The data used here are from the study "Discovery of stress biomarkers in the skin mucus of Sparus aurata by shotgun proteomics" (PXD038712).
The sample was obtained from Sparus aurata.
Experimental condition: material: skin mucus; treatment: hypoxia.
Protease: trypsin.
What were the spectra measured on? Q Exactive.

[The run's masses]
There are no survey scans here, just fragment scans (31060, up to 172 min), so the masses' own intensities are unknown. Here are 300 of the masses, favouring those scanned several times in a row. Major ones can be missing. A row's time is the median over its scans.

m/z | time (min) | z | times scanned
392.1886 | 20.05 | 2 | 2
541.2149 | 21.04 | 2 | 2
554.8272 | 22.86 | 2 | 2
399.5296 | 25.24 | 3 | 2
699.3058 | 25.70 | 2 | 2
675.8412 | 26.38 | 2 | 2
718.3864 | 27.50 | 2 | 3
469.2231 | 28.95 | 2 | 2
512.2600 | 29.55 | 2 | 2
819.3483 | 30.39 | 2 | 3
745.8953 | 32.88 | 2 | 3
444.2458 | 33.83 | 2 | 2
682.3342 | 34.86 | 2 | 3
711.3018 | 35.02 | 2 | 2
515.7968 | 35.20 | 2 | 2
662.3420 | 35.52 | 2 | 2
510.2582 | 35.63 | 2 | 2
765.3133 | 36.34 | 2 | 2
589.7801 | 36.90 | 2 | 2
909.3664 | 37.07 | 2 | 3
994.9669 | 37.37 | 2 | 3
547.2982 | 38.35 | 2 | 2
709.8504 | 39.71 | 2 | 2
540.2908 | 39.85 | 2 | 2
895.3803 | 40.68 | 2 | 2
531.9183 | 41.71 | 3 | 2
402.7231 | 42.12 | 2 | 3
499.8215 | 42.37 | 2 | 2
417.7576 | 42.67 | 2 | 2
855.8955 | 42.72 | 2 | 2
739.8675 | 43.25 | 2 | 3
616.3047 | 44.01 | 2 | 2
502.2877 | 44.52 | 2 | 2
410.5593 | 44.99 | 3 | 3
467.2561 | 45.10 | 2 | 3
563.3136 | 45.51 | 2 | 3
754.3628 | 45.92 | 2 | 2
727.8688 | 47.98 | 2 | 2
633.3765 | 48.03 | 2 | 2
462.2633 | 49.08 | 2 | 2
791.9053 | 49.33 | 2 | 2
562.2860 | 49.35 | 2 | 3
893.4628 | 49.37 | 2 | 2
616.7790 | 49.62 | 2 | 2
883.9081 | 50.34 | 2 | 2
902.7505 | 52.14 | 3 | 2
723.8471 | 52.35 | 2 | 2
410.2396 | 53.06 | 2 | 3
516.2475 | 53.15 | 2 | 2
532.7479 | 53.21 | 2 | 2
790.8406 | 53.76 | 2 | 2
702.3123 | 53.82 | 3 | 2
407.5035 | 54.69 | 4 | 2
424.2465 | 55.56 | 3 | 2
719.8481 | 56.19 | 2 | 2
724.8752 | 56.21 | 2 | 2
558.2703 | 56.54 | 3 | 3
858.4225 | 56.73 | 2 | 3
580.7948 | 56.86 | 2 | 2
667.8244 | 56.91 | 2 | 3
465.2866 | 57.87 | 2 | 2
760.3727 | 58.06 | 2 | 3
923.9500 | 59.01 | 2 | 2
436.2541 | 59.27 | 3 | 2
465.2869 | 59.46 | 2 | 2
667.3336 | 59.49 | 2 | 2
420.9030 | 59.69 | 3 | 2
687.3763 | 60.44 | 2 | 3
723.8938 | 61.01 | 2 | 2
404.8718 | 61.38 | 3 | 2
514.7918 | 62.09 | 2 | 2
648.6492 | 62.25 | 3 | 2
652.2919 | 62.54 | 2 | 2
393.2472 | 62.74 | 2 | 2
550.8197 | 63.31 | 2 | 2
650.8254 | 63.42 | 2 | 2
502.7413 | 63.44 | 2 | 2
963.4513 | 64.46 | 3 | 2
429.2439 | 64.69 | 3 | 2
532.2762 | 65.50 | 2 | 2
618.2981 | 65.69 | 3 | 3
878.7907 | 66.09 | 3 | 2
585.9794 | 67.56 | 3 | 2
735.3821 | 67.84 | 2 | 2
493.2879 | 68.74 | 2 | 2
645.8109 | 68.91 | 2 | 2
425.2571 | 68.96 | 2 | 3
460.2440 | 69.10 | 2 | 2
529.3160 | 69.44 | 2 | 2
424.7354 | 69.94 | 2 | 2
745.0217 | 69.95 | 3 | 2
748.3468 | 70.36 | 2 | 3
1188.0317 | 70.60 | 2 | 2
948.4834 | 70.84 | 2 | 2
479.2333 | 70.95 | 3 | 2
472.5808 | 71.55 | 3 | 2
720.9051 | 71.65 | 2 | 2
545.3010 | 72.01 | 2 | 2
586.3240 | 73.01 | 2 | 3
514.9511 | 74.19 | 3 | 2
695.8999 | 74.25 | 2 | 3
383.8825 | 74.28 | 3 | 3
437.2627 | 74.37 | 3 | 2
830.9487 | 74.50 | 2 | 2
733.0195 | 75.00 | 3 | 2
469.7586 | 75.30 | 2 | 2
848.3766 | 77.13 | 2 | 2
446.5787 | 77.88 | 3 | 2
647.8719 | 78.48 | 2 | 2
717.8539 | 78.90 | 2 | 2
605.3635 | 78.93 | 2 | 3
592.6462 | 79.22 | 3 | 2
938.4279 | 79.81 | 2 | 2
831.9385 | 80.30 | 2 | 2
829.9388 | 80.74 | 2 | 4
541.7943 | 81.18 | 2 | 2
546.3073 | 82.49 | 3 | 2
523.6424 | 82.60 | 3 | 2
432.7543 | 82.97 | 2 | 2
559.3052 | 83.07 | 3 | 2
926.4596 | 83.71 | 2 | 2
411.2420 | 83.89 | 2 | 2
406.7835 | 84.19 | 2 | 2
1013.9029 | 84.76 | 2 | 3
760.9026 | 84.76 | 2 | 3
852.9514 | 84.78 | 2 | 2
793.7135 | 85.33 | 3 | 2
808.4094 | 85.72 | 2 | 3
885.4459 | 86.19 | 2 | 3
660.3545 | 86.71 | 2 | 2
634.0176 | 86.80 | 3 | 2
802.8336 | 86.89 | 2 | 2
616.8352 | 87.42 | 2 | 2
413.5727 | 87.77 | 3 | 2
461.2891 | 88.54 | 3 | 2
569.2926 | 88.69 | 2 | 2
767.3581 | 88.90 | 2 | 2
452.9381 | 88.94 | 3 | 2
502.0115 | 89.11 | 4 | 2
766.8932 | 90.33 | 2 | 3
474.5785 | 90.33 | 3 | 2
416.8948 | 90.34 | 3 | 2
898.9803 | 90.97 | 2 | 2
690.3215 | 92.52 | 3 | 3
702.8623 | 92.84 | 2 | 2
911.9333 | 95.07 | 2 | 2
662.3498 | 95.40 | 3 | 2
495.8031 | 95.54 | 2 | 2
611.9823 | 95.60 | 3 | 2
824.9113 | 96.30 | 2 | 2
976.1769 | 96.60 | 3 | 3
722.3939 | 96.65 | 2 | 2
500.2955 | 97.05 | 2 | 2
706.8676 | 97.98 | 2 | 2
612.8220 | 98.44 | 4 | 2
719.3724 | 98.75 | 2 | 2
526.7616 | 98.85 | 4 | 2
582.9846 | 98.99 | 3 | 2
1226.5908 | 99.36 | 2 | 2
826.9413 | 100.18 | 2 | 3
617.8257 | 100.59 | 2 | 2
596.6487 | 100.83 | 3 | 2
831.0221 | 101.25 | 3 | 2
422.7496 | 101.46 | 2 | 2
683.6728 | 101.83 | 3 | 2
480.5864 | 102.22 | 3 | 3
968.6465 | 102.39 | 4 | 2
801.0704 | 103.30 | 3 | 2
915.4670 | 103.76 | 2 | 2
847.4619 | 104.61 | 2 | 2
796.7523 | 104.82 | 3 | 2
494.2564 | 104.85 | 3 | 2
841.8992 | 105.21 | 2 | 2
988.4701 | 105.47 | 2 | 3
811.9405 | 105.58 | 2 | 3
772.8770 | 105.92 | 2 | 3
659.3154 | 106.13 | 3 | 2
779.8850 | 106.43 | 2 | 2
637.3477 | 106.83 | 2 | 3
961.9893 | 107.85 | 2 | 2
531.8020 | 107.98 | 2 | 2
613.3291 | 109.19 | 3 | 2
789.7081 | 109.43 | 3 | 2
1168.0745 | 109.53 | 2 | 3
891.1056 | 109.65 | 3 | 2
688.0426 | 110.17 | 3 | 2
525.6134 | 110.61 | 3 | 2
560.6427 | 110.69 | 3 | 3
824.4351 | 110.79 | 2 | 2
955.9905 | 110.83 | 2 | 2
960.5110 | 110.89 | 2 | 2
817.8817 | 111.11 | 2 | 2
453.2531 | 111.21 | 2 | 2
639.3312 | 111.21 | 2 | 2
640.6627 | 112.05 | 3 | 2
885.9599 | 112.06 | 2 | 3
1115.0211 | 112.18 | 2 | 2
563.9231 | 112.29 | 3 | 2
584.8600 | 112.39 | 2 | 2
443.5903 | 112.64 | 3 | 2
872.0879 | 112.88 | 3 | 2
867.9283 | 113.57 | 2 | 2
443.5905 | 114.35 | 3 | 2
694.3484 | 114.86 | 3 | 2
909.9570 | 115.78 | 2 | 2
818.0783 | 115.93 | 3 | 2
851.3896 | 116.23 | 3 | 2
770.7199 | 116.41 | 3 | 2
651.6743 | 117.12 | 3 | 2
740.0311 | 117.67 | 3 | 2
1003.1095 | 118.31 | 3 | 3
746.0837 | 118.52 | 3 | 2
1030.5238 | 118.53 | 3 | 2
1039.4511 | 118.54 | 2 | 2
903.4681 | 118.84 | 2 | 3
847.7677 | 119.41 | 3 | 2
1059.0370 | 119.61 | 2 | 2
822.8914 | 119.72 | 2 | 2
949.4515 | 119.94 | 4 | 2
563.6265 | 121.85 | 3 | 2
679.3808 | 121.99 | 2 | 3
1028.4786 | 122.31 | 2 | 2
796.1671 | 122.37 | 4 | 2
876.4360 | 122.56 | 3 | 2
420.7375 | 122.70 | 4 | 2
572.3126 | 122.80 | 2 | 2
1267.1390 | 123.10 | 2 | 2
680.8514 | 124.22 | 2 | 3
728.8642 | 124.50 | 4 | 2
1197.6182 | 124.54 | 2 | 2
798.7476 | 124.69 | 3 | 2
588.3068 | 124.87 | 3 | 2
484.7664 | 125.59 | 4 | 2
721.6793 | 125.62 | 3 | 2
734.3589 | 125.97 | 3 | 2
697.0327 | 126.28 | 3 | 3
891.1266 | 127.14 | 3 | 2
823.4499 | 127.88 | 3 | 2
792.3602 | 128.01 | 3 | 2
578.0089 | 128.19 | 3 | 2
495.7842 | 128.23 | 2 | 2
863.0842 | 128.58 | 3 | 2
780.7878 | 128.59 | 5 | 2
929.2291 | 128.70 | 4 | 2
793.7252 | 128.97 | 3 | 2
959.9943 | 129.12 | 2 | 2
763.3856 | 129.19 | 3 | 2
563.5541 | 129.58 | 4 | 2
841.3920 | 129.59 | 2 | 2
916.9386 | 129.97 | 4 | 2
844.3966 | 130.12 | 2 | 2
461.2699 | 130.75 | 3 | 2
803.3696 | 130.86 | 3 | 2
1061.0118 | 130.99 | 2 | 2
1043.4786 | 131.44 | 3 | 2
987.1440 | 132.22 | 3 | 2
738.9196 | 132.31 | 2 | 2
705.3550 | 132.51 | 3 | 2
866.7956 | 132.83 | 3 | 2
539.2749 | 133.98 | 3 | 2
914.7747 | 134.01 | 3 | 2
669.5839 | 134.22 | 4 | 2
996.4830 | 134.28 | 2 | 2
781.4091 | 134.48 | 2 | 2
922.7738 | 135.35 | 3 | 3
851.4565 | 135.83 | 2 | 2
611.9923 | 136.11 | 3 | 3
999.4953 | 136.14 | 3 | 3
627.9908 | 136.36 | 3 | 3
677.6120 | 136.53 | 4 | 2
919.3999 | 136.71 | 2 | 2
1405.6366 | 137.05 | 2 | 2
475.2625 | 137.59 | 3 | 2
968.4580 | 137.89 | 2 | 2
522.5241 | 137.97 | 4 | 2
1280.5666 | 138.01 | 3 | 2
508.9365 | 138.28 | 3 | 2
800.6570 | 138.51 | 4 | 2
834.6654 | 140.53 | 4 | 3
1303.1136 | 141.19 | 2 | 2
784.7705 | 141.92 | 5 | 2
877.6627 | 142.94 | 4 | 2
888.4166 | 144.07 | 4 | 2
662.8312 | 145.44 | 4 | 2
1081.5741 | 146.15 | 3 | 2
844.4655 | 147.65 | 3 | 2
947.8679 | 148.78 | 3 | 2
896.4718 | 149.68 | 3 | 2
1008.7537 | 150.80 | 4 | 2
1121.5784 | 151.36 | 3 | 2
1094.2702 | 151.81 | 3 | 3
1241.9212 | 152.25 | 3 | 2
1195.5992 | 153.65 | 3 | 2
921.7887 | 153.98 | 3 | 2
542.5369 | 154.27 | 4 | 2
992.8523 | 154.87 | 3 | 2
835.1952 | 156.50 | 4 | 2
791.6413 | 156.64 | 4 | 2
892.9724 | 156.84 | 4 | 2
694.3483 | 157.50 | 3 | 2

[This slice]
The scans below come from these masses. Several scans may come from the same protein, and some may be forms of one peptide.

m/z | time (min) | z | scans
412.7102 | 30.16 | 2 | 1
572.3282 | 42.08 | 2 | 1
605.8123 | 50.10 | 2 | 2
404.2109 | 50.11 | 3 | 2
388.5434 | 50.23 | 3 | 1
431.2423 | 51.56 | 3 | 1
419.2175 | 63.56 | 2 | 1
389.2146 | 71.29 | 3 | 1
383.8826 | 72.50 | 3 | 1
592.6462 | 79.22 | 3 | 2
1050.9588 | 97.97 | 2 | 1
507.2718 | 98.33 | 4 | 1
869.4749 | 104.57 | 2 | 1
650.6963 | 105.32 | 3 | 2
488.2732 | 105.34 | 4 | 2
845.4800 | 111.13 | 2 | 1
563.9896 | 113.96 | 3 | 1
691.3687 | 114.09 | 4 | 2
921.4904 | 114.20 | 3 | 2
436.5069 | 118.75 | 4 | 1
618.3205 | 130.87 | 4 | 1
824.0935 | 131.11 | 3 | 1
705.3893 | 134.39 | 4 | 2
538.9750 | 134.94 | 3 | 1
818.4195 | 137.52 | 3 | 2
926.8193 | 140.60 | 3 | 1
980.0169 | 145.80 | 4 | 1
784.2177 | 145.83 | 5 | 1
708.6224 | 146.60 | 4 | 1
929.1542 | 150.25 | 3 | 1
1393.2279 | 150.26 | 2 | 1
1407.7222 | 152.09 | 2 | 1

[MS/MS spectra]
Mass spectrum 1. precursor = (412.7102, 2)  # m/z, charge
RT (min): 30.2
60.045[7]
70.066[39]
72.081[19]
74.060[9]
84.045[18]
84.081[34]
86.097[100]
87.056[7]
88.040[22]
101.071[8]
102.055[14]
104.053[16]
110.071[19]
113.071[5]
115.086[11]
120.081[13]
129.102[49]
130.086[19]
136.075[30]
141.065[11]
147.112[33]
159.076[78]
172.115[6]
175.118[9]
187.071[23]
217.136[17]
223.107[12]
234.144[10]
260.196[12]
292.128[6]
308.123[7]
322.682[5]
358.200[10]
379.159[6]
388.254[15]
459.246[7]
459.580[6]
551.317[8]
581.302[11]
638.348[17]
ID: DASYGALK
Confidence in the match: near certain
Source protein: Desmoplakin b (LOC115591463, A0A671W225)
Matched peaks:
60.045  immonium S
84.081  immonium K-NH3
86.097  immonium L/I
88.040  a(1)
129.102  y(1)-H2O
130.086  y(1)-NH3
136.075  immonium Y
147.112  y(1)
159.076  a(2)
187.071  b(2)
260.196  y(2)
292.128  int. YGA
308.123  int. SYG
379.159  int. ASYG
388.254  y(4)
551.317  y(5)
638.348  y(6)

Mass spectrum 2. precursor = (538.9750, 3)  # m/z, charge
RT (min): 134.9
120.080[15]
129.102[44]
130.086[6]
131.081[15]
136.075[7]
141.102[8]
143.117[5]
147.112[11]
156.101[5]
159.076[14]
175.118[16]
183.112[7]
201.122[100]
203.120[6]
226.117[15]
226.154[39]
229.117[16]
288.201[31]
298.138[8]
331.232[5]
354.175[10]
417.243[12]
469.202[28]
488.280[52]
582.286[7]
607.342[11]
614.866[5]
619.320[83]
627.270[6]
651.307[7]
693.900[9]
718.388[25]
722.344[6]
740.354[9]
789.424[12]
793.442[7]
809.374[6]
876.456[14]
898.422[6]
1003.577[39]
ID: DLSAPKPLSVFEALK
Confidence in the match: near certain
Source protein: Desmoplakin b (LOC115591463, A0A671W225)
Matched peaks:
120.080  immonium F
129.102  y(1)-H2O
130.086  y(1)-NH3
147.112  y(1)
201.122  a(2)
229.117  b(2)
298.138  b(3)-H2O
331.232  y(3)
607.342  y(5)
614.866  y(11)²⁺
693.900  y(13)²⁺
793.442  y(7)
1003.577  y(9)

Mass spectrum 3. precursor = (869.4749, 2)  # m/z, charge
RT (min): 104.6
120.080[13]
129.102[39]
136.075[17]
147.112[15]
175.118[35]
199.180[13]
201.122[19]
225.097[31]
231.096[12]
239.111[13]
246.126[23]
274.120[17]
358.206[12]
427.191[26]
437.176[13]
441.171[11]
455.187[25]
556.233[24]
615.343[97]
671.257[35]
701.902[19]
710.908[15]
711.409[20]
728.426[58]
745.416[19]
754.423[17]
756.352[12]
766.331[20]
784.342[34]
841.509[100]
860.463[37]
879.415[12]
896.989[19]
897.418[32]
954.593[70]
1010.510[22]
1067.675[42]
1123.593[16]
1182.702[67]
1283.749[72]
ID: TESHTDLILLPITER
Confidence in the match: near certain
Source protein: Desmoplakin b (LOC115591463, A0A671W225)
Matched peaks:
175.118  y(1)
225.097  int. SH
231.096  b(2)
239.111  int. HT
427.191  a(4)
437.176  b(4)-H2O
441.171  int. SHTD
455.187  b(4)
556.233  b(5)
615.343  y(5)
671.257  b(6)
701.902  y(12)-H2O²⁺
710.908  y(12)²⁺
711.409  y(12)²⁺ iso1
728.426  y(6)
745.416  y(13)-H2O²⁺
754.423  y(13)²⁺
756.352  a(7)
766.331  b(7)-H2O
784.342  b(7)
841.509  y(7)
860.463  prec-H2O²⁺
879.415  b(8)-H2O
897.418  b(8)
954.593  y(8)
1010.510  b(9)
1067.675  y(9)
1123.593  b(10)
1182.702  y(10)
1283.749  y(11)

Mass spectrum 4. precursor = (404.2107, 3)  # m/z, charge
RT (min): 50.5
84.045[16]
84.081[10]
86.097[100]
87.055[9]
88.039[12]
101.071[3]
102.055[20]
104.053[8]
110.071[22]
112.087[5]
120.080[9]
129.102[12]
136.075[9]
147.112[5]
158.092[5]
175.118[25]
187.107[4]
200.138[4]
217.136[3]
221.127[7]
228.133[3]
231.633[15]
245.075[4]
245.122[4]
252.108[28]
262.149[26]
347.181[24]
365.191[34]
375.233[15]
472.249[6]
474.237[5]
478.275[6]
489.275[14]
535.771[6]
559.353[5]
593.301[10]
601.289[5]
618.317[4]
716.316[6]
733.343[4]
ID: HNLLDENLSR
Confidence in the match: near certain
Source protein: Desmoplakin b (LOC115591463, A0A671W225)
Matched peaks:
84.045  immonium E-H2O
86.097  immonium L/I
87.055  immonium N
88.039  immonium D
102.055  immonium E
110.071  immonium H
112.087  immonium R-NH3
158.092  y(1)-NH3
175.118  y(1)
200.138  int. NL-CO
228.133  int. NL
245.075  int. DE
245.122  y(2)-NH3
252.108  b(2)
262.149  y(2)
347.181  b(3)-H2O
365.191  b(3)
375.233  y(3)
472.249  y(4)-NH3
478.275  b(4)
489.275  y(4)
593.301  b(5)
601.289  y(5)-NH3
618.317  y(5)
716.316  y(6)-NH3
733.343  y(6)

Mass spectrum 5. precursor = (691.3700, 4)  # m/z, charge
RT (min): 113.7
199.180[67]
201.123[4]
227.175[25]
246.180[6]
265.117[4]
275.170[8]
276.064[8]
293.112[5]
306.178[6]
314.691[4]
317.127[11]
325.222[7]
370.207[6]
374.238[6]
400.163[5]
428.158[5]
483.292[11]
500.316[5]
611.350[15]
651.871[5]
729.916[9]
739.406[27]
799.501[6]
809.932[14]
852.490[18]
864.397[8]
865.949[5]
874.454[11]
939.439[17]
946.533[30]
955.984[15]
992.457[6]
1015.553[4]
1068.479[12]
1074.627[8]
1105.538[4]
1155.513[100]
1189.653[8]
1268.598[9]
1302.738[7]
ID: KPVSAQQLYEC[Carbamidomethyl]GVLDKPTFNQLVK
Confidence in the match: near certain
Source protein: Desmoplakin b (LOC115591463, A0A671W225)
Matched peaks:
246.180  y(2)
306.178  b(6)²⁺
317.127  int. C[Carbamidomethyl]GV
325.222  b(3)
370.207  b(7)²⁺
483.292  b(5)
611.350  b(6)
651.871  y(11)²⁺
729.916  y(13)²⁺
739.406  b(7)
809.932  y(14)²⁺
852.490  b(8)
874.454  y(15)²⁺
946.533  y(8)
955.984  y(16)²⁺
1015.553  b(9)
1074.627  y(9)
1189.653  y(10)
1302.738  y(11)

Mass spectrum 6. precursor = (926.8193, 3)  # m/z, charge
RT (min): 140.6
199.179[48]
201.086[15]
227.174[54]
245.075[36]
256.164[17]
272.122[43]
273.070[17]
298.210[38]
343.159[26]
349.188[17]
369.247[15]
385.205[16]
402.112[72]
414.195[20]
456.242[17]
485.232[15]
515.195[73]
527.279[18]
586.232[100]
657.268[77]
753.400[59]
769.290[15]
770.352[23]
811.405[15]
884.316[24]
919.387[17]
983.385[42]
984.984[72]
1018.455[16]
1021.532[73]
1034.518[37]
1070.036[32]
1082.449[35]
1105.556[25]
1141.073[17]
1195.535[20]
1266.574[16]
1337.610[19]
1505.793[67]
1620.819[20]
ID: LLAAEAAAVGYQDPSTAKPLSVFEAMK
Confidence in the match: near certain
Source protein: Desmoplakin b (LOC115591463, A0A671W225)
Matched peaks:
199.179  a(2)
201.086  int. AE
227.174  b(2)
256.164  int. LAA
272.122  int. AAE
298.210  b(3)
343.159  int. AAEA
349.188  y(3)
369.247  b(4)
385.205  int. LAAE
753.400  y(14)²⁺
984.984  y(18)²⁺
1021.532  y(9)
1034.518  y(19)²⁺
1070.036  y(20)²⁺
1105.556  y(21)²⁺
1141.073  y(22)²⁺
1505.793  y(14)
1620.819  y(15)

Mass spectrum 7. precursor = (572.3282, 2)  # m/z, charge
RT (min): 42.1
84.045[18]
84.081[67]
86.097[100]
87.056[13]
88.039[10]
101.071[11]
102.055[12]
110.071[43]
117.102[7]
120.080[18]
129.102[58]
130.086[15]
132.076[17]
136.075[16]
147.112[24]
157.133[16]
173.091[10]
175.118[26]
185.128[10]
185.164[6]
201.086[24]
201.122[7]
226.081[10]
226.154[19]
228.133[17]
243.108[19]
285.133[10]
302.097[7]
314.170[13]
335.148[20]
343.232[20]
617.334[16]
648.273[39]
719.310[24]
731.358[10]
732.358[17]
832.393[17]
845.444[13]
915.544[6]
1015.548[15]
ID: KGLIDGTNGLR
Confidence in the match: near certain
Source protein: Desmoplakin b (LOC115591463, A0A671W225)
Matched peaks:
84.081  immonium K-NH3
86.097  immonium L/I
87.056  immonium N
88.039  immonium D
175.118  y(1)
617.334  y(6)
732.358  y(7)
845.444  y(8)
1015.548  y(10)

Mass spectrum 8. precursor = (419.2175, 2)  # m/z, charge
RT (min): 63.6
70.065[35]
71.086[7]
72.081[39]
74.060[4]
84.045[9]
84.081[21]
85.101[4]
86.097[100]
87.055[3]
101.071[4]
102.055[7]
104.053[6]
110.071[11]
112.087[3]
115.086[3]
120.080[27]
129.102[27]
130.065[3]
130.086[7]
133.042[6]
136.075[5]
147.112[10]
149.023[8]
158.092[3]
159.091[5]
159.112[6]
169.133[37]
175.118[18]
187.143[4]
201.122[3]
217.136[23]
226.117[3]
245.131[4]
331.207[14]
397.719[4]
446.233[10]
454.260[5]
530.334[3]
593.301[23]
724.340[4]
ID: LMFDGVR
Confidence in the match: near certain
Source protein: Desmoplakin b (LOC115591463, A0A671W225)
Matched peaks:
72.081  immonium V
86.097  immonium L/I
104.053  immonium M
112.087  immonium R-NH3
120.080  immonium F
158.092  y(1)-NH3
175.118  y(1)
217.136  a(2)
245.131  b(2)
331.207  y(3)
446.233  y(4)
593.301  y(5)
724.340  y(6)

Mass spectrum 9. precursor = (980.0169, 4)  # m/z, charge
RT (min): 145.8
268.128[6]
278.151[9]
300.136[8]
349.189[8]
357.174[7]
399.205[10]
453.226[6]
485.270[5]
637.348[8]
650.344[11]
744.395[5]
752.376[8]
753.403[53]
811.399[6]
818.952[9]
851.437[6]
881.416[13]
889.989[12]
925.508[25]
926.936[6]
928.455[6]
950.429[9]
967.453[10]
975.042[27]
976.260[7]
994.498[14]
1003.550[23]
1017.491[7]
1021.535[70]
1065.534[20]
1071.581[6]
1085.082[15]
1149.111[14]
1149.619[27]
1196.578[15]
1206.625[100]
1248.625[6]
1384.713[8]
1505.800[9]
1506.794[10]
Relative to scan 6, this peptide measures about 1138.60 Da heavier. Recurring here: that scan's y(3), y(9), y(14) and y(14)²⁺.
ID: GVVDILDRDRLLAAEAAAVGYQDPSTAKPLSVFEAMK
Confidence in the match: very likely
Source protein: Desmoplakin b (LOC115591463, A0A671W225)
Matched peaks:
278.151  y(2)
349.189  y(3)
357.174  int. PSTA
485.270  int. PSTAK
744.395  y(14)-H2O²⁺
753.403  y(14)²⁺
811.399  y(7)
818.952  b(15)²⁺
889.989  b(17)²⁺
925.508  b(18)²⁺
975.042  b(19)²⁺
1003.550  b(20)²⁺
1021.535  y(9)
1085.082  b(21)²⁺
1149.111  b(22)²⁺
1149.619  b(22)²⁺ iso1
1206.625  b(23)²⁺
1384.713  b(27)²⁺
1505.800  y(14)
1506.794  y(14) iso1

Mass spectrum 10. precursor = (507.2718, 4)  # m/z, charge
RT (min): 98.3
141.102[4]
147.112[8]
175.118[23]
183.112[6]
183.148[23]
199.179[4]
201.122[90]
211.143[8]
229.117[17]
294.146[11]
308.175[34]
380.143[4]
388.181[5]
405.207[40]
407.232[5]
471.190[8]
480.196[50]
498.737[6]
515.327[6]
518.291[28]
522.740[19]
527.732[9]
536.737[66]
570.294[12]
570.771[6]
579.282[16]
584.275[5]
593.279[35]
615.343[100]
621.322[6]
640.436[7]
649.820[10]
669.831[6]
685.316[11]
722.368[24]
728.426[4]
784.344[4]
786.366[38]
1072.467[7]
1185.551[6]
Against scan 3, this peptide measures about 288.12 Da heavier. Recurring here: that scan's y(1), y(5) and y(6). Moved by the same mass: scan 3's b(7) to 1072.467 (b(9) here), b(8) to 1185.551 (b(10) here).
ID: C[Carbamidomethyl]KTESHTDLILLPITER
Confidence in the match: near certain
Source protein: Desmoplakin b (LOC115591463, A0A671W225)
Matched peaks:
175.118  y(1)
183.148  int. LP-CO
201.122  int. DL-CO
211.143  int. LP
229.117  int. DL
308.175  y(5)²⁺
388.181  y(3)-NH3
405.207  y(3)
471.190  b(8)-H2O²⁺
480.196  b(8)²⁺
518.291  y(4)
527.732  b(9)-H2O²⁺
536.737  b(9)²⁺
584.275  b(10)-H2O²⁺
593.279  b(10)²⁺
615.343  y(5)
649.820  b(11)²⁺
728.426  y(6)
1072.467  b(9)
1185.551  b(10)

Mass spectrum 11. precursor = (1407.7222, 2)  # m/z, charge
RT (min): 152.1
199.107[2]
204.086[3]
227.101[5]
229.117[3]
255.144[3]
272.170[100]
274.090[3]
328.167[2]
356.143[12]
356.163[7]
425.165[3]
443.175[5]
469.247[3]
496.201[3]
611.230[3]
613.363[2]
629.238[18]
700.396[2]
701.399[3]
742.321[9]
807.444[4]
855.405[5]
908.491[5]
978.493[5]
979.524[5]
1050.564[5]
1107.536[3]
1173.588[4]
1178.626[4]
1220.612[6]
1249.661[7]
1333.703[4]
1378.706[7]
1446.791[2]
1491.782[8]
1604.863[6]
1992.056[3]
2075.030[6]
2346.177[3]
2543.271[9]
ID: [Gln->pyro-Glu]-QMLLPEESADLLLEAQAATGHIIDPR
Confidence in the match: near certain
Source protein: Desmoplakin b (LOC115591463, A0A671W225)
Matched peaks:
199.107  int. PE-CO
227.101  int. PE
229.117  int. DL
255.144  y(2)-NH3
272.170  y(2)
328.167  a(3)
356.143  int. PEE
356.163  b(3)
443.175  int. PEES
469.247  b(4)
613.363  y(5)
629.238  int. PEESAD
807.444  y(7)
908.491  y(8)
979.524  y(9)
1050.564  y(10)
1173.588  y(22)²⁺
1178.626  y(11)
1249.661  y(12)
1378.706  y(13)
1491.782  y(14)
1604.863  y(15)
2346.177  y(22)
2543.271  b(24)

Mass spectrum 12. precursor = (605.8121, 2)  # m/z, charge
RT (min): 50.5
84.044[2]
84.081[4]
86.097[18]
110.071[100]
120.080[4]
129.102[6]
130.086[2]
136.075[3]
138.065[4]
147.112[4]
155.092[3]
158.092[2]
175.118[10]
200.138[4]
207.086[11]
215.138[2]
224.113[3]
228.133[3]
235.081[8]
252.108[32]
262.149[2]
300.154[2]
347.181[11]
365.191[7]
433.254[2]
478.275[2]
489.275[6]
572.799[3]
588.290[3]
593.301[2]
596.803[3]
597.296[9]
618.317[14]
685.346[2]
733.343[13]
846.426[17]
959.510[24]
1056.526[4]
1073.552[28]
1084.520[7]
The same neutral mass as scan 4, in a different charge state and at about the same time. Recurring here: scan 4's b(3), b(4), b(5), y(1), y(2), y(4), y(5) and y(6).
ID: HNLLDENLSR
Confidence in the match: near certain
Source protein: Desmoplakin b (LOC115591463, A0A671W225)
Matched peaks:
84.044  immonium E-H2O
86.097  immonium L/I
110.071  immonium H
158.092  y(1)-NH3
175.118  y(1)
200.138  int. NL-CO
224.113  a(2)
228.133  int. NL
235.081  b(2)-NH3
252.108  b(2)
262.149  y(2)
347.181  b(3)-H2O
365.191  b(3)
478.275  b(4)
489.275  y(4)
593.301  b(5)
596.803  prec-H2O²⁺
597.296  prec-NH3²⁺
618.317  y(5)
733.343  y(6)
846.426  y(7)
959.510  y(8)
1056.526  y(9)-NH3
1073.552  y(9)

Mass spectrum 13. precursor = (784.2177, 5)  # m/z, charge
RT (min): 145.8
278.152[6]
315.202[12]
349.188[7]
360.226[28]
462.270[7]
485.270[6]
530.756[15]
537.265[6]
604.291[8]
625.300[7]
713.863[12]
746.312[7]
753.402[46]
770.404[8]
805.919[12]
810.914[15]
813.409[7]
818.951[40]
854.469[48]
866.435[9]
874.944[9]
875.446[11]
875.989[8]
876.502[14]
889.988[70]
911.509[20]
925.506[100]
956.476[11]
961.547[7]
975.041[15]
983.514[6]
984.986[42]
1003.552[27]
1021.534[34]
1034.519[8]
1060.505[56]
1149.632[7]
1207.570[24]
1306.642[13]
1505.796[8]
Same neutral mass as scan 9, in a different charge state and at about the same time. Recurring here: that scan's b(18)²⁺, b(19)²⁺, b(20)²⁺, y(2), y(3), y(9), y(14) and y(14)²⁺.
ID: GVVDILDRDRLLAAEAAAVGYQDPSTAKPLSVFEAMK
Confidence in the match: very likely
Source protein: Desmoplakin b (LOC115591463, A0A671W225)
Matched peaks:
278.152  y(2)
349.188  y(3)
485.270  int. PSTAK
625.300  y(5)
753.402  y(14)²⁺
810.914  y(15)²⁺
818.951  b(15)²⁺
854.469  b(16)²⁺
866.435  y(16)-NH3²⁺
874.944  y(16)²⁺
875.446  y(16)²⁺ iso1
889.988  b(17)²⁺
925.506  b(18)²⁺
956.476  y(17)²⁺
975.041  b(19)²⁺
983.514  b(9)
984.986  y(18)²⁺
1003.552  b(20)²⁺
1021.534  y(9)
1034.519  y(19)²⁺
1149.632  y(10)
1505.796  y(14)

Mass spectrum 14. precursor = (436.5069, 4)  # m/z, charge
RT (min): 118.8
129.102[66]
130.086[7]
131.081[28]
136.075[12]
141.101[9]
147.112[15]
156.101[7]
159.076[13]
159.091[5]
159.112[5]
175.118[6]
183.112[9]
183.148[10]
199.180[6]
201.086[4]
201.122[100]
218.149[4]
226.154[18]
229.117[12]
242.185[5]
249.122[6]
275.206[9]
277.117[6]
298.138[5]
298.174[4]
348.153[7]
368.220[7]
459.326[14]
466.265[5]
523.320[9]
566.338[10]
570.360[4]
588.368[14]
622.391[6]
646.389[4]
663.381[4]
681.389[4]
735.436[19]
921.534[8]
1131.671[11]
Against scan 2, the neutral mass is about 128.10 Da heavier. The peaks in common include that scan's b(2) and y(1). Shifted by that mass: scan 2's y(3) to 459.326 (y(4) here), y(5) to 735.436 (y(6) here), y(7) to 921.534 (y(8) here), y(9) to 1131.671 (y(10) here).
ID: DLSAPKPLSVFEALKK
Confidence in the match: near certain
Source protein: Desmoplakin b (LOC115591463, A0A671W225)
Matched peaks:
129.102  y(1)-H2O
130.086  y(1)-NH3
131.081  int. SA-CO
147.112  y(1)
159.076  int. SA
201.086  int. EA
201.122  a(2)
226.154  int. PK
229.117  b(2)
242.185  int. LK
249.122  int. FE-CO
275.206  y(2)
277.117  int. FE
298.138  b(3)-H2O
298.174  int. PLS
348.153  int. FEA
368.220  y(6)²⁺
459.326  y(4)
523.320  int. PKPLS
566.338  y(10)²⁺
570.360  y(5)-H2O
588.368  y(5)
622.391  int. PKPLSV
735.436  y(6)
921.534  y(8)
1131.671  y(10)

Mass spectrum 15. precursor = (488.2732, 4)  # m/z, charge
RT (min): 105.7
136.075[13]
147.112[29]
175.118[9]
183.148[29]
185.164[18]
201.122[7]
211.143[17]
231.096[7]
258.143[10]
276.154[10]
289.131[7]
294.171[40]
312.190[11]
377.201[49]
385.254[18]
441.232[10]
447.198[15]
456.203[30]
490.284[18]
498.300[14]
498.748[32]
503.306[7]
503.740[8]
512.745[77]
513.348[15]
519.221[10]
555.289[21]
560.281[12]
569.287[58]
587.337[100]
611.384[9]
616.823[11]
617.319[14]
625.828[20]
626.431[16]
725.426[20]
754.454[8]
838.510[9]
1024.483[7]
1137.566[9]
ID: C[Carbamidomethyl]KTEPHTGLLLLPITEK
Confidence in the match: near certain
Source protein: Desmoplakin b (LOC115591463, A0A671W225)
Matched peaks:
147.112  y(1)
183.148  int. LP-CO
211.143  int. LP
231.096  int. TE
258.143  y(2)-H2O
276.154  y(2)
289.131  b(2)
294.171  y(5)²⁺
312.190  int. PIT
377.201  y(3)
441.232  int. PITE
447.198  b(8)-H2O²⁺
456.203  b(8)²⁺
490.284  y(4)
503.740  b(9)-H2O²⁺
512.745  b(9)²⁺
519.221  b(4)
560.281  b(10)-H2O²⁺
569.287  b(10)²⁺
587.337  y(5)
616.823  b(11)-H2O²⁺
617.319  b(11)-NH3²⁺
625.828  b(11)²⁺
1024.483  b(9)
1137.566  b(10)

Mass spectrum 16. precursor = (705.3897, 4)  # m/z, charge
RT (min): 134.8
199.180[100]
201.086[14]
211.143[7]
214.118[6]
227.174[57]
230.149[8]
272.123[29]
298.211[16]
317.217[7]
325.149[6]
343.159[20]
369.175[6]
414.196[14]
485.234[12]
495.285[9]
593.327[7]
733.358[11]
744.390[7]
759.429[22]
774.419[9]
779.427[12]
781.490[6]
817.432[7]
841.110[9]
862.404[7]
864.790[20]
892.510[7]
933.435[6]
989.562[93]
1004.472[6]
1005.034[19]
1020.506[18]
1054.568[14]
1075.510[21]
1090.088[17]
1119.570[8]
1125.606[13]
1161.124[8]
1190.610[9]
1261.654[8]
ID: LLAAEAAAVGYRDPTTTKPLSVFEAVK
Confidence in the match: near certain
Source protein: Desmoplakin b (LOC115591463, A0A671W225)
Matched peaks:
199.180  a(2)
201.086  int. AE
211.143  int. PL
214.118  int. AAA
227.174  b(2)
230.149  int. TK
272.123  int. AAE
298.211  b(3)
317.217  y(3)
343.159  int. AAEA
495.285  y(9)²⁺
593.327  y(5)
759.429  y(14)²⁺
774.419  y(22)³⁺
779.427  y(7)
817.432  y(23)³⁺
841.110  y(24)³⁺
864.790  y(25)³⁺
892.510  y(8)
989.562  y(9)
1005.034  y(18)²⁺
1054.568  y(19)²⁺
1090.088  y(20)²⁺
1125.606  y(21)²⁺
1161.124  y(22)²⁺

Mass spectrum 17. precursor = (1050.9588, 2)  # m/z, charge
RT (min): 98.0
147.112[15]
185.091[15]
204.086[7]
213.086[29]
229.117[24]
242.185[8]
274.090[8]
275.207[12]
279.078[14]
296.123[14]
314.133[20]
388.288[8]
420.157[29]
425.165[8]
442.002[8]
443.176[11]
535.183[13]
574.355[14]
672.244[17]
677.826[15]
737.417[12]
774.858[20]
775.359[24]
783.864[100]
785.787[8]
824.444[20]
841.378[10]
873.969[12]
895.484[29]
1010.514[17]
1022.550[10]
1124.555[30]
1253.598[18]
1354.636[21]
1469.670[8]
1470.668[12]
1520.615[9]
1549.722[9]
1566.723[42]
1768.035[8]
ID: no confident match

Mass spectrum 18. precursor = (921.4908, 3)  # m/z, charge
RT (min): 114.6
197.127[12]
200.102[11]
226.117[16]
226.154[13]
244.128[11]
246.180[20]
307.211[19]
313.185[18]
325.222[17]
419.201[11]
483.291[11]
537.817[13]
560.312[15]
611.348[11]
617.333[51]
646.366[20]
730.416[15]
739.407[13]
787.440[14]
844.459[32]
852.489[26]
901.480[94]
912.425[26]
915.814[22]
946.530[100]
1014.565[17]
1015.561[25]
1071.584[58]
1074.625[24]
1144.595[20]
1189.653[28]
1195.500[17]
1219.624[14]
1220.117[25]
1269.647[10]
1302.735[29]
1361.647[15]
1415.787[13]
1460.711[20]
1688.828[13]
The same neutral mass as scan 5, at another charge. The peaks in common include scan 5's b(7), b(8), b(9), y(2), y(8), y(9), y(10) and y(11).
ID: KPVSAQQLYEC[Carbamidomethyl]GVLDKPTFNQLVK
Confidence in the match: near certain
Source protein: Desmoplakin b (LOC115591463, A0A671W225)
Matched peaks:
197.127  int. PV
200.102  int. AQ
226.154  b(2)
244.128  int. DK
246.180  y(2)
307.211  b(3)-H2O
325.222  b(3)
483.291  b(5)
537.817  y(9)²⁺
611.348  b(6)
739.407  b(7)
852.489  b(8)
915.814  prec-NH3³⁺
946.530  y(8)
1015.561  b(9)
1074.625  y(9)
1144.595  b(10)
1189.653  y(10)
1219.624  y(21)²⁺
1220.117  y(21)²⁺ iso1
1302.735  y(11)
1361.647  b(12)
1460.711  b(13)
1688.828  b(15)

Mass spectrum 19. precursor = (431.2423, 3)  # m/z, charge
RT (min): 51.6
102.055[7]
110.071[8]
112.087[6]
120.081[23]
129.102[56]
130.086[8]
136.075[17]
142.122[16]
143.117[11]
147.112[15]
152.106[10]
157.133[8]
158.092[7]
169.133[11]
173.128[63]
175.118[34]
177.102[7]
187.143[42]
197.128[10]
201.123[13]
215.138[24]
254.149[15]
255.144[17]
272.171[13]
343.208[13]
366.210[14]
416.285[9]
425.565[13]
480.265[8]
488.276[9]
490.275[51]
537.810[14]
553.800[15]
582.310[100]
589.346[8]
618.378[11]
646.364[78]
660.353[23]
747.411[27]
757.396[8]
ID: KGFIDRETGLR
Confidence in the match: near certain
Source protein: Desmoplakin b (LOC115591463, A0A671W225)
Matched peaks:
102.055  immonium E
112.087  immonium R-NH3
120.081  immonium F
158.092  y(1)-NH3
175.118  y(1)
366.210  y(6)²⁺
425.565  prec-NH3³⁺
480.265  y(8)²⁺
553.800  y(9)²⁺
582.310  y(10)²⁺

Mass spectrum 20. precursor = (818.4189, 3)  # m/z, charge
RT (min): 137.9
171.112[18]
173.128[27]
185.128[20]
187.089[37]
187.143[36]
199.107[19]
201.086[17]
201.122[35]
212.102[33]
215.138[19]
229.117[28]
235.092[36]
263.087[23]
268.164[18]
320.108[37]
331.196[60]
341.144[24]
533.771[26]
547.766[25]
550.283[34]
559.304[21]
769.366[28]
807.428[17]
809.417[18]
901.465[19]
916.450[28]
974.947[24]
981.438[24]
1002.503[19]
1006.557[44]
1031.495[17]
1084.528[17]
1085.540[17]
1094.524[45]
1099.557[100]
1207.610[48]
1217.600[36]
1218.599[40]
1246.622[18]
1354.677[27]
ID: C[Pyro-carbamidomethyl]KTEAHTGLLLFPTNEVLDPSK
Confidence in the match: long shot
Source protein: Desmoplakin b (LOC115591463, A0A671W225), if the peptide is right
Matched peaks:
331.196  y(3)
547.766  b(10)²⁺
550.283  y(10)²⁺
559.304  y(5)
901.465  y(8)
981.438  b(9)
1002.503  y(9)
1094.524  b(10)
1099.557  y(10)
1207.610  b(11)
1246.622  y(11)
1354.677  b(12)

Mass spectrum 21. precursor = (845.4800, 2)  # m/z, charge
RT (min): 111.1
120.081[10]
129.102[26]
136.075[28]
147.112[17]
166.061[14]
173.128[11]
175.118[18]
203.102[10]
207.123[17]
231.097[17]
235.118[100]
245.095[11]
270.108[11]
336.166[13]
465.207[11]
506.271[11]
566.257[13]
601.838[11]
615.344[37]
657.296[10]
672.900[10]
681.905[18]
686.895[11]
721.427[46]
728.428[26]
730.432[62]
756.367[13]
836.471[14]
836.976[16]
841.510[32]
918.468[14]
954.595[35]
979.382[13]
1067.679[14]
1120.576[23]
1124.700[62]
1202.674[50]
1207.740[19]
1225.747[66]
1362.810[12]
ID: TEPHTGLLLLPITER
Confidence in the match: near certain
Source protein: Desmoplakin b (LOC115591463, A0A671W225)
Matched peaks:
175.118  y(1)
203.102  a(2)
207.123  int. PH-CO
231.097  b(2)
235.118  int. PH
336.166  int. PHT
465.207  b(4)
506.271  int. PHTGL
566.257  b(5)
615.344  y(5)
672.900  y(12)-H2O²⁺
681.905  y(12)²⁺
721.427  y(13)-H2O²⁺
728.428  y(6)
730.432  y(13)²⁺
836.471  prec-H2O²⁺
836.976  prec-H2O²⁺ iso1
841.510  y(7)
954.595  y(8)
1067.679  y(9)
1124.700  y(10)
1207.740  y(11)-H2O
1225.747  y(11)
1362.810  y(12)

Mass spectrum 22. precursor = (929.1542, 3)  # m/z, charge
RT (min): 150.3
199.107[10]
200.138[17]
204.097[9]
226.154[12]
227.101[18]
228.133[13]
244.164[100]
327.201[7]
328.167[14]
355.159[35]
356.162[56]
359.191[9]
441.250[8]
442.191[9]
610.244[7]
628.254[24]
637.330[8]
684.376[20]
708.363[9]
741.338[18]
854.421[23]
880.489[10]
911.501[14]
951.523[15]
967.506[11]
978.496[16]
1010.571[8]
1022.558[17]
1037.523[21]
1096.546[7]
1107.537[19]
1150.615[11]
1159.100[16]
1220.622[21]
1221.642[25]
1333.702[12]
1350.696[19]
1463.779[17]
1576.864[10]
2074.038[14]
ID: [Gln->pyro-Glu]-QMLLPEQSADLLLEAQAATGHIIDPK
Confidence in the match: very likely
Source protein: Desmoplakin b (LOC115591463, A0A671W225)
Matched peaks:
199.107  int. PE-CO
226.154  y(2)-H2O
227.101  int. PE
244.164  y(2)
328.167  a(3)
355.159  int. PEQ
356.162  b(3)
359.191  y(3)
442.191  int. PEQS
628.254  int. PEQSAD
880.489  y(8)
951.523  y(9)
1022.558  y(10)
1150.615  y(11)
1159.100  y(22)²⁺
1221.642  y(12)
1350.696  y(13)
1463.779  y(14)
1576.864  y(15)

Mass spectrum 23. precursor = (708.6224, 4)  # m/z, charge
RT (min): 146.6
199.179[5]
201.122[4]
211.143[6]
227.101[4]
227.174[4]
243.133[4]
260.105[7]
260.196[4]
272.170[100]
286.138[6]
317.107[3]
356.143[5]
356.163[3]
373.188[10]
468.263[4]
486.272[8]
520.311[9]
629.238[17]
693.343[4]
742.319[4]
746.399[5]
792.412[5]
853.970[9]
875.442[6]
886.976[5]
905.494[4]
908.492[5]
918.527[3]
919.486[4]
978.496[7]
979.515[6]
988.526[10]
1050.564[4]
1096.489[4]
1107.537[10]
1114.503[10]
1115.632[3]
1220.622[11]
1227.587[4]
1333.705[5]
Relative to scan 11, this peptide measures about 17.03 Da heavier. The peaks in common include scan 11's y(2), y(8) and y(10). Shifted by that mass: that scan's b(3) to 373.188, b(4) to 486.272.
ID: QMLLPEESADLLLEAQAATGHIIDPR
Confidence in the match: very likely
Source protein: Desmoplakin b (LOC115591463, A0A671W225)
Matched peaks:
199.179  int. LL-CO
211.143  int. LP
227.101  int. PE
227.174  int. LL
243.133  int. LE
260.105  b(2)
272.170  y(2)
356.143  int. PEE
356.163  b(3)-NH3
373.188  b(3)
468.263  b(4)-H2O
486.272  b(4)
629.238  int. PEESAD
746.399  y(14)²⁺
908.492  y(8)
1050.564  y(10)
1096.489  b(10)-H2O
1114.503  b(10)
1227.587  b(11)

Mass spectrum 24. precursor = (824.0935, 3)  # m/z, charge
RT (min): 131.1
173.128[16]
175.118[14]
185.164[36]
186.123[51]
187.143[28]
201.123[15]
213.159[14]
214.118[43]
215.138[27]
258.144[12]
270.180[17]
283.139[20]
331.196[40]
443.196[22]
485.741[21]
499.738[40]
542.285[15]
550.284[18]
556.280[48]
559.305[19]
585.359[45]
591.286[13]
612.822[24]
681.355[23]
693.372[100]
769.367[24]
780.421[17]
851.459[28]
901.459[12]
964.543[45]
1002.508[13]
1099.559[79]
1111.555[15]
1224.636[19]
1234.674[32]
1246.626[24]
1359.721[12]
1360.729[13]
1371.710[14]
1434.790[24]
ID: C[Carbamidomethyl]KTEAHTGLLLFPTNEVLDPSK
Confidence in the match: very likely
Source protein: Desmoplakin b (LOC115591463, A0A671W225)
Matched peaks:
331.196  y(3)
443.196  b(8)²⁺
499.738  b(9)²⁺
542.285  y(5)-NH3
550.284  y(10)²⁺
556.280  b(10)²⁺
559.305  y(5)
612.822  b(11)²⁺
901.459  y(8)
1002.508  y(9)
1099.559  y(10)
1111.555  b(10)
1224.636  b(11)
1246.626  y(11)
1359.721  y(12)
1360.729  y(12) iso1
1371.710  b(12)

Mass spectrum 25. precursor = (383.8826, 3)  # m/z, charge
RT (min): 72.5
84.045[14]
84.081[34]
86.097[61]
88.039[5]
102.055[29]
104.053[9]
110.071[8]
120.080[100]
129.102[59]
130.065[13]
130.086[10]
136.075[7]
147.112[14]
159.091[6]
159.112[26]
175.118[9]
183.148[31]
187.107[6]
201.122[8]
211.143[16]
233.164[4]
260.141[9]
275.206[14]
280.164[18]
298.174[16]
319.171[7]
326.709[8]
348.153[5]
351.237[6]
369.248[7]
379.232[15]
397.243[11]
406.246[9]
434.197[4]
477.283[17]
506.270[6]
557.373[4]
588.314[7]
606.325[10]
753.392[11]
ID: PLSVFEAMKK
Confidence in the match: near certain
Source protein: Desmoplakin b (LOC115591463, A0A671W225)
Matched peaks:
84.045  immonium E-H2O
84.081  immonium K-NH3
86.097  immonium L/I
102.055  immonium E
104.053  immonium M
120.080  immonium F
129.102  y(1)-H2O
130.086  y(1)-NH3
147.112  y(1)
159.112  int. SV-CO
183.148  a(2)
187.107  int. SV
201.122  int. LS
211.143  b(2)
260.141  int. MK
275.206  y(2)
280.164  b(3)-H2O
298.174  b(3)
348.153  int. FEA
369.248  a(4)
379.232  b(4)-H2O
397.243  b(4)
406.246  y(3)
477.283  y(4)
588.314  y(5)-H2O
606.325  y(5)
753.392  y(6)

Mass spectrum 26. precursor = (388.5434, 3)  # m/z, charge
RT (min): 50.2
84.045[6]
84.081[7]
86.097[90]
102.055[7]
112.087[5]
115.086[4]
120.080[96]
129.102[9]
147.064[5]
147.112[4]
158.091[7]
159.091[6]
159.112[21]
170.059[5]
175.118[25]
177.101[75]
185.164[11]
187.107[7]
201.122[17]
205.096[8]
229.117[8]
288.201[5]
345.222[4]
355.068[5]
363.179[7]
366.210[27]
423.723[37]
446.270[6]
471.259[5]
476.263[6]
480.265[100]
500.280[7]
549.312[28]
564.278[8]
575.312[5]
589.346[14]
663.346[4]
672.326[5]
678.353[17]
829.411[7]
Relative to scan 19, the neutral mass is about 128.10 Da lighter. Recurring here: that scan's y(1), y(6)²⁺ and y(8)²⁺.
ID: GFIDRETGLR
Confidence in the match: near certain
Source protein: Desmoplakin b (LOC115591463, A0A671W225)
Matched peaks:
84.045  immonium E-H2O
86.097  immonium L/I
102.055  immonium E
112.087  immonium R-NH3
120.080  immonium F
158.091  y(1)-NH3
175.118  y(1)
177.101  a(2)
201.122  int. ID-CO
205.096  b(2)
229.117  int. ID
288.201  y(2)
345.222  y(3)
366.210  y(6)²⁺
423.723  y(7)²⁺
446.270  y(4)
471.259  y(8)-H2O²⁺
480.265  y(8)²⁺
575.312  y(5)
829.411  y(7)-NH3

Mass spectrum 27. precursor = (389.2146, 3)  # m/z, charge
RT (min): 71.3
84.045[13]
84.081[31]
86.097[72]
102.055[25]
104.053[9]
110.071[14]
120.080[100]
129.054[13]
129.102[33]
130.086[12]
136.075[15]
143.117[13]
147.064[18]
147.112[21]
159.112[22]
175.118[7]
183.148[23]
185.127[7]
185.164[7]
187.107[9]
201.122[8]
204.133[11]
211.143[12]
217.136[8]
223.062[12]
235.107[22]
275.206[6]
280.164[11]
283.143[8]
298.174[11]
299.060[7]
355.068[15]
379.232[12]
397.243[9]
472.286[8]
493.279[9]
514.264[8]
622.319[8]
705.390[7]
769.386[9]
Compared with scan 25, this peptide measures about 16.00 Da heavier. Recurring here: scan 25's b(2), b(3), b(4), y(1) and y(2). Shifted by that mass: that scan's y(4) to 493.279, y(5) to 622.319, y(6) to 769.386.
ID: PLSVFEAM[Oxidation]KK
Confidence in the match: near certain
Source protein: Desmoplakin b (LOC115591463, A0A671W225)
Matched peaks:
84.045  immonium E-H2O
84.081  immonium K-NH3
86.097  immonium L/I
102.055  immonium E
104.053  immonium M
120.080  immonium F
129.102  y(1)-H2O
130.086  y(1)-NH3
147.112  y(1)
159.112  int. SV-CO
183.148  a(2)
187.107  int. SV
201.122  int. LS
211.143  b(2)
275.206  y(2)
280.164  b(3)-H2O
298.174  b(3)
379.232  b(4)-H2O
397.243  b(4)
493.279  y(4)
622.319  y(5)
705.390  y(6)-CH4SO
769.386  y(6)

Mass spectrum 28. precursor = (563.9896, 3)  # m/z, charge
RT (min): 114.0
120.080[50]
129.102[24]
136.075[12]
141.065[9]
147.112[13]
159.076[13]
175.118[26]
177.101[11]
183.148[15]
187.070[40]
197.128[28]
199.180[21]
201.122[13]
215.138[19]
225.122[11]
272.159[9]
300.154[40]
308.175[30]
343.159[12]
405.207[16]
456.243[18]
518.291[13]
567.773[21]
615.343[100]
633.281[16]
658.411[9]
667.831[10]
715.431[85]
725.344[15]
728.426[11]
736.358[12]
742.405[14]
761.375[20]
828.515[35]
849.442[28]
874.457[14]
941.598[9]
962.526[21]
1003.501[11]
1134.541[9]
The same neutral mass as scan 21, at another charge, but 3 min later. Shared peaks include that scan's y(1), y(5) and y(6).
ID: TEPHTGLLLLPITER
Confidence in the match: near certain
Source protein: Desmoplakin b (LOC115591463, A0A671W225)
Matched peaks:
175.118  y(1)
272.159  int. TGL
300.154  a(3)
308.175  y(5)²⁺
405.207  y(3)
518.291  y(4)
615.343  y(5)
728.426  y(6)
736.358  b(7)
849.442  b(8)
962.526  b(9)
Likely interfering peptide: GELIGGLDIIK [z=2] - y(1) 147.112, b(2) 187.070, y(6) 658.411, y(7) 715.431, y(8) 828.515, y(9) 941.598

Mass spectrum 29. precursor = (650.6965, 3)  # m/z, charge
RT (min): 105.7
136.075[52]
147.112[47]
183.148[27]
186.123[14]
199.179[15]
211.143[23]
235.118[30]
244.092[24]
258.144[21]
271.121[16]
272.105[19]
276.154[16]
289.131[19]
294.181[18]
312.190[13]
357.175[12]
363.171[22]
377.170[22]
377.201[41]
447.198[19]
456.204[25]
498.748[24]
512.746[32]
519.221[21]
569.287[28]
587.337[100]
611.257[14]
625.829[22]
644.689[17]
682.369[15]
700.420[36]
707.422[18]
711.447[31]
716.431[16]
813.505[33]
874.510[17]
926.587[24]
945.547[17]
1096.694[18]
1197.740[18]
The same neutral mass as scan 15, in a different charge state and at about the same time. Shared peaks include that scan's b(8)²⁺, b(9)²⁺, b(10)²⁺, b(11)²⁺, y(1), y(2), y(3) and y(5).
ID: C[Carbamidomethyl]KTEPHTGLLLLPITEK
Confidence in the match: near certain
Source protein: Desmoplakin b (LOC115591463, A0A671W225)
Matched peaks:
147.112  y(1)
183.148  int. LP-CO
211.143  int. LP
235.118  int. PH
258.144  y(2)-H2O
271.121  b(2)-H2O
272.105  b(2)-NH3
276.154  y(2)
289.131  b(2)
294.181  int. PIT-H2O
312.190  int. PIT
377.170  b(6)²⁺
377.201  y(3)
447.198  b(8)-H2O²⁺
456.204  b(8)²⁺
512.746  b(9)²⁺
519.221  b(4)
569.287  b(10)²⁺
587.337  y(5)
625.829  b(11)²⁺
644.689  prec-H2O³⁺
682.369  b(12)²⁺
700.420  y(6)
707.422  y(13)-H2O²⁺
716.431  y(13)²⁺
813.505  y(7)
926.587  y(8)
1096.694  y(10)
1197.740  y(11)

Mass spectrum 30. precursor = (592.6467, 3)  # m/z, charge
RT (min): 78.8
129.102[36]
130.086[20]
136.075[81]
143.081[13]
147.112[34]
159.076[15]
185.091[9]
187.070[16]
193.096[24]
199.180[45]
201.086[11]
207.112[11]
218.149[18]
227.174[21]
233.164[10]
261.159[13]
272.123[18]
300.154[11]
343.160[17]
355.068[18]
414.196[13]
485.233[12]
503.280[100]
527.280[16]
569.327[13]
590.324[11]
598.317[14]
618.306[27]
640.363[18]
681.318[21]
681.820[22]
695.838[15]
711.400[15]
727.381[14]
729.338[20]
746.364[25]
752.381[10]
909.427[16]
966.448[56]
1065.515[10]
Against scan 6, this peptide measures about 1002.52 Da lighter. Shared peaks include scan 6's b(2). Moved by the same mass: that scan's y(14) to 503.280 (y(5) here), y(15) to 618.306 (y(6) here).
ID: LLAAEAAAVGYQDPSTAK
Confidence in the match: near certain
Source protein: Desmoplakin b (LOC115591463, A0A671W225)
Matched peaks:
129.102  y(1)-H2O
130.086  y(1)-NH3
136.075  immonium Y
143.081  int. AA
147.112  y(1)
185.091  int. PS
199.180  a(2)
201.086  int. AE
218.149  y(2)
227.174  b(2)
272.123  int. AAE
343.160  int. AAEA
503.280  y(5)
569.327  b(6)
618.306  y(6)
640.363  b(7)
711.400  b(8)
729.338  y(7)-NH3
746.364  y(7)
909.427  y(8)
966.448  y(9)
1065.515  y(10)

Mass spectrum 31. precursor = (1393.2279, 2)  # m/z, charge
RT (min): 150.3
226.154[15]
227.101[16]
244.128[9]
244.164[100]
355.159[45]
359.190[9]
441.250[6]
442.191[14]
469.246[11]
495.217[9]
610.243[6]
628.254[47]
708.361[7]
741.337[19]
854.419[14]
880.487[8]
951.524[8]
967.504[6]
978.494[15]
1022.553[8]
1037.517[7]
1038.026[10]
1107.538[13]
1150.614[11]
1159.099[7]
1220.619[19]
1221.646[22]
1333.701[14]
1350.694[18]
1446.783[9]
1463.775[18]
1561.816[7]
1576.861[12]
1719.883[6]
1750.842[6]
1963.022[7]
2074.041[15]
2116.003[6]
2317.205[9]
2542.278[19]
The same neutral mass as scan 22, at another charge and at about the same time. Recurring here: that scan's y(9), y(10), y(11), y(12), y(13), y(14), y(15) and y(22)²⁺.
ID: [Gln->pyro-Glu]-QMLLPEQSADLLLEAQAATGHIIDPK
Confidence in the match: very likely
Source protein: Desmoplakin b (LOC115591463, A0A671W225)
Matched peaks:
226.154  y(2)-H2O
227.101  int. PE
244.128  int. AAT
244.164  y(2)
355.159  int. PEQ
359.190  y(3)
441.250  a(4)
442.191  int. PEQS
469.246  b(4)
628.254  int. PEQSAD
880.487  y(8)
951.524  y(9)
1022.553  y(10)
1150.614  y(11)
1159.099  y(22)²⁺
1221.646  y(12)
1350.694  y(13)
1463.775  y(14)
1576.861  y(15)
1963.022  y(19)
2317.205  y(22)
2542.278  b(24)

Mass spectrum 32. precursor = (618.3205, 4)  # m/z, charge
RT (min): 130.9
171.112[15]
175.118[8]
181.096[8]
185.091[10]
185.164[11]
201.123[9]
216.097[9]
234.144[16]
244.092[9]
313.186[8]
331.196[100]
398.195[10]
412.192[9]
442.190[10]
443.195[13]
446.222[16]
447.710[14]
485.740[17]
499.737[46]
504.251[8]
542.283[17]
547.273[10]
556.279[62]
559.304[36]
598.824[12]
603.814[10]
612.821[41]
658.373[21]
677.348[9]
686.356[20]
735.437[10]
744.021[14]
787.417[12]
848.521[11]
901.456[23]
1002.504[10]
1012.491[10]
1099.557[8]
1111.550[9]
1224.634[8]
Same neutral mass as scan 24, at another charge and at about the same time. Shared peaks include that scan's b(10)²⁺, b(11), b(11)²⁺, y(3), y(5), y(8), y(9) and y(10).
ID: C[Carbamidomethyl]KTEAHTGLLLFPTNEVLDPSK
Confidence in the match: near certain
Source protein: Desmoplakin b (LOC115591463, A0A671W225)
Matched peaks:
171.112  int. GL
185.091  int. PS
216.097  int. TN
234.144  y(2)
244.092  int. NE
313.186  y(3)-H2O
331.196  y(3)
442.190  int. PTNE
443.195  b(8)²⁺
446.222  y(4)
499.737  b(9)²⁺
542.283  y(5)-NH3
547.273  b(10)-H2O²⁺
556.279  b(10)²⁺
559.304  y(5)
603.814  b(11)-H2O²⁺
612.821  b(11)²⁺
658.373  y(6)
677.348  b(12)-H2O²⁺
686.356  b(12)²⁺
787.417  y(7)
901.456  y(8)
1002.504  y(9)
1099.557  y(10)
1111.550  b(10)
1224.634  b(11)

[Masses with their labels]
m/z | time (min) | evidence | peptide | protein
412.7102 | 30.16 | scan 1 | DASYGALK | Desmoplakin b (A0A671W225)
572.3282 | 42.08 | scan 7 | KGLIDGTNGLR | Desmoplakin b (A0A671W225)
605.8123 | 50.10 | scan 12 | HNLLDENLSR | Desmoplakin b (A0A671W225)
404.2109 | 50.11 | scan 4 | HNLLDENLSR | Desmoplakin b (A0A671W225)
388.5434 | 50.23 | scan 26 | GFIDRETGLR | Desmoplakin b (A0A671W225)
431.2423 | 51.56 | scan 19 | KGFIDRETGLR | Desmoplakin b (A0A671W225)
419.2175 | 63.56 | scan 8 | LMFDGVR | Desmoplakin b (A0A671W225)
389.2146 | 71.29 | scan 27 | PLSVFEAM[Oxidation]KK | Desmoplakin b (A0A671W225)
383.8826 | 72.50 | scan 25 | PLSVFEAMKK | Desmoplakin b (A0A671W225)
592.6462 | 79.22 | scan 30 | LLAAEAAAVGYQDPSTAK | Desmoplakin b (A0A671W225)
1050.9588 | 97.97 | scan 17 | not assigned | -
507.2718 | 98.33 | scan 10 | C[Carbamidomethyl]KTESHTDLILLPITER | Desmoplakin b (A0A671W225)
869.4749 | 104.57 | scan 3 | TESHTDLILLPITER | Desmoplakin b (A0A671W225)
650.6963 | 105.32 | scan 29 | C[Carbamidomethyl]KTEPHTGLLLLPITEK | Desmoplakin b (A0A671W225)
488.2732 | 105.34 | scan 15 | C[Carbamidomethyl]KTEPHTGLLLLPITEK | Desmoplakin b (A0A671W225)
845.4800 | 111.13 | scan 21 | TEPHTGLLLLPITER | Desmoplakin b (A0A671W225)
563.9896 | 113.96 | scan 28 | TEPHTGLLLLPITER | Desmoplakin b (A0A671W225)
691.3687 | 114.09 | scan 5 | KPVSAQQLYEC[Carbamidomethyl]GVLDKPTFNQLVK | Desmoplakin b (A0A671W225)
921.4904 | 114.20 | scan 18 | KPVSAQQLYEC[Carbamidomethyl]GVLDKPTFNQLVK | Desmoplakin b (A0A671W225)
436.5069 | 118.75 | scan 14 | DLSAPKPLSVFEALKK | Desmoplakin b (A0A671W225)
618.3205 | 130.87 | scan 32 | C[Carbamidomethyl]KTEAHTGLLLFPTNEVLDPSK | Desmoplakin b (A0A671W225)
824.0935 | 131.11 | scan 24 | C[Carbamidomethyl]KTEAHTGLLLFPTNEVLDPSK | Desmoplakin b (A0A671W225)
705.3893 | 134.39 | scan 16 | LLAAEAAAVGYRDPTTTKPLSVFEAVK | Desmoplakin b (A0A671W225)
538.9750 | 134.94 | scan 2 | DLSAPKPLSVFEALK | Desmoplakin b (A0A671W225)
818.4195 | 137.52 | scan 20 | C[Pyro-carbamidomethyl]KTEAHTGLLLFPTNEVLDPSK (only a guess) | Desmoplakin b (A0A671W225), if the peptide is right
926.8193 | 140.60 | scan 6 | LLAAEAAAVGYQDPSTAKPLSVFEAMK | Desmoplakin b (A0A671W225)
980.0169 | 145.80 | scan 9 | GVVDILDRDRLLAAEAAAVGYQDPSTAKPLSVFEAMK | Desmoplakin b (A0A671W225)
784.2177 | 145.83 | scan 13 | GVVDILDRDRLLAAEAAAVGYQDPSTAKPLSVFEAMK | Desmoplakin b (A0A671W225)
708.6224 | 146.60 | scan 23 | QMLLPEESADLLLEAQAATGHIIDPR | Desmoplakin b (A0A671W225)
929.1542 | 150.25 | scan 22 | [Gln->pyro-Glu]-QMLLPEQSADLLLEAQAATGHIIDPK | Desmoplakin b (A0A671W225)
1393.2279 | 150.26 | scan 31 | [Gln->pyro-Glu]-QMLLPEQSADLLLEAQAATGHIIDPK | Desmoplakin b (A0A671W225)
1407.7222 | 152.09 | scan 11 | [Gln->pyro-Glu]-QMLLPEESADLLLEAQAATGHIIDPR | Desmoplakin b (A0A671W225)

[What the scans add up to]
- Scans 1, 2, 3, 4, 5, 6, 7, 8, 9, 10, 11, 12, 13, 14, 15, 16, 18, 19, 21, 22, 23, 24, 25, 26, 27, 28, 29, 30, 31 and 32: 21 peptides of Desmoplakin b (LOC115591463, A0A671W225). These scans cover residues 1922-1936, 2013-2038, 2052-2099, 2163-2179, 2305-2342, 2396-2403, 2428-2458, 2499-2524, 2803-2818, 2892-2908, 3099-3108 and 3135-3156 of its 4676 residues. Scan 20 may belong here too.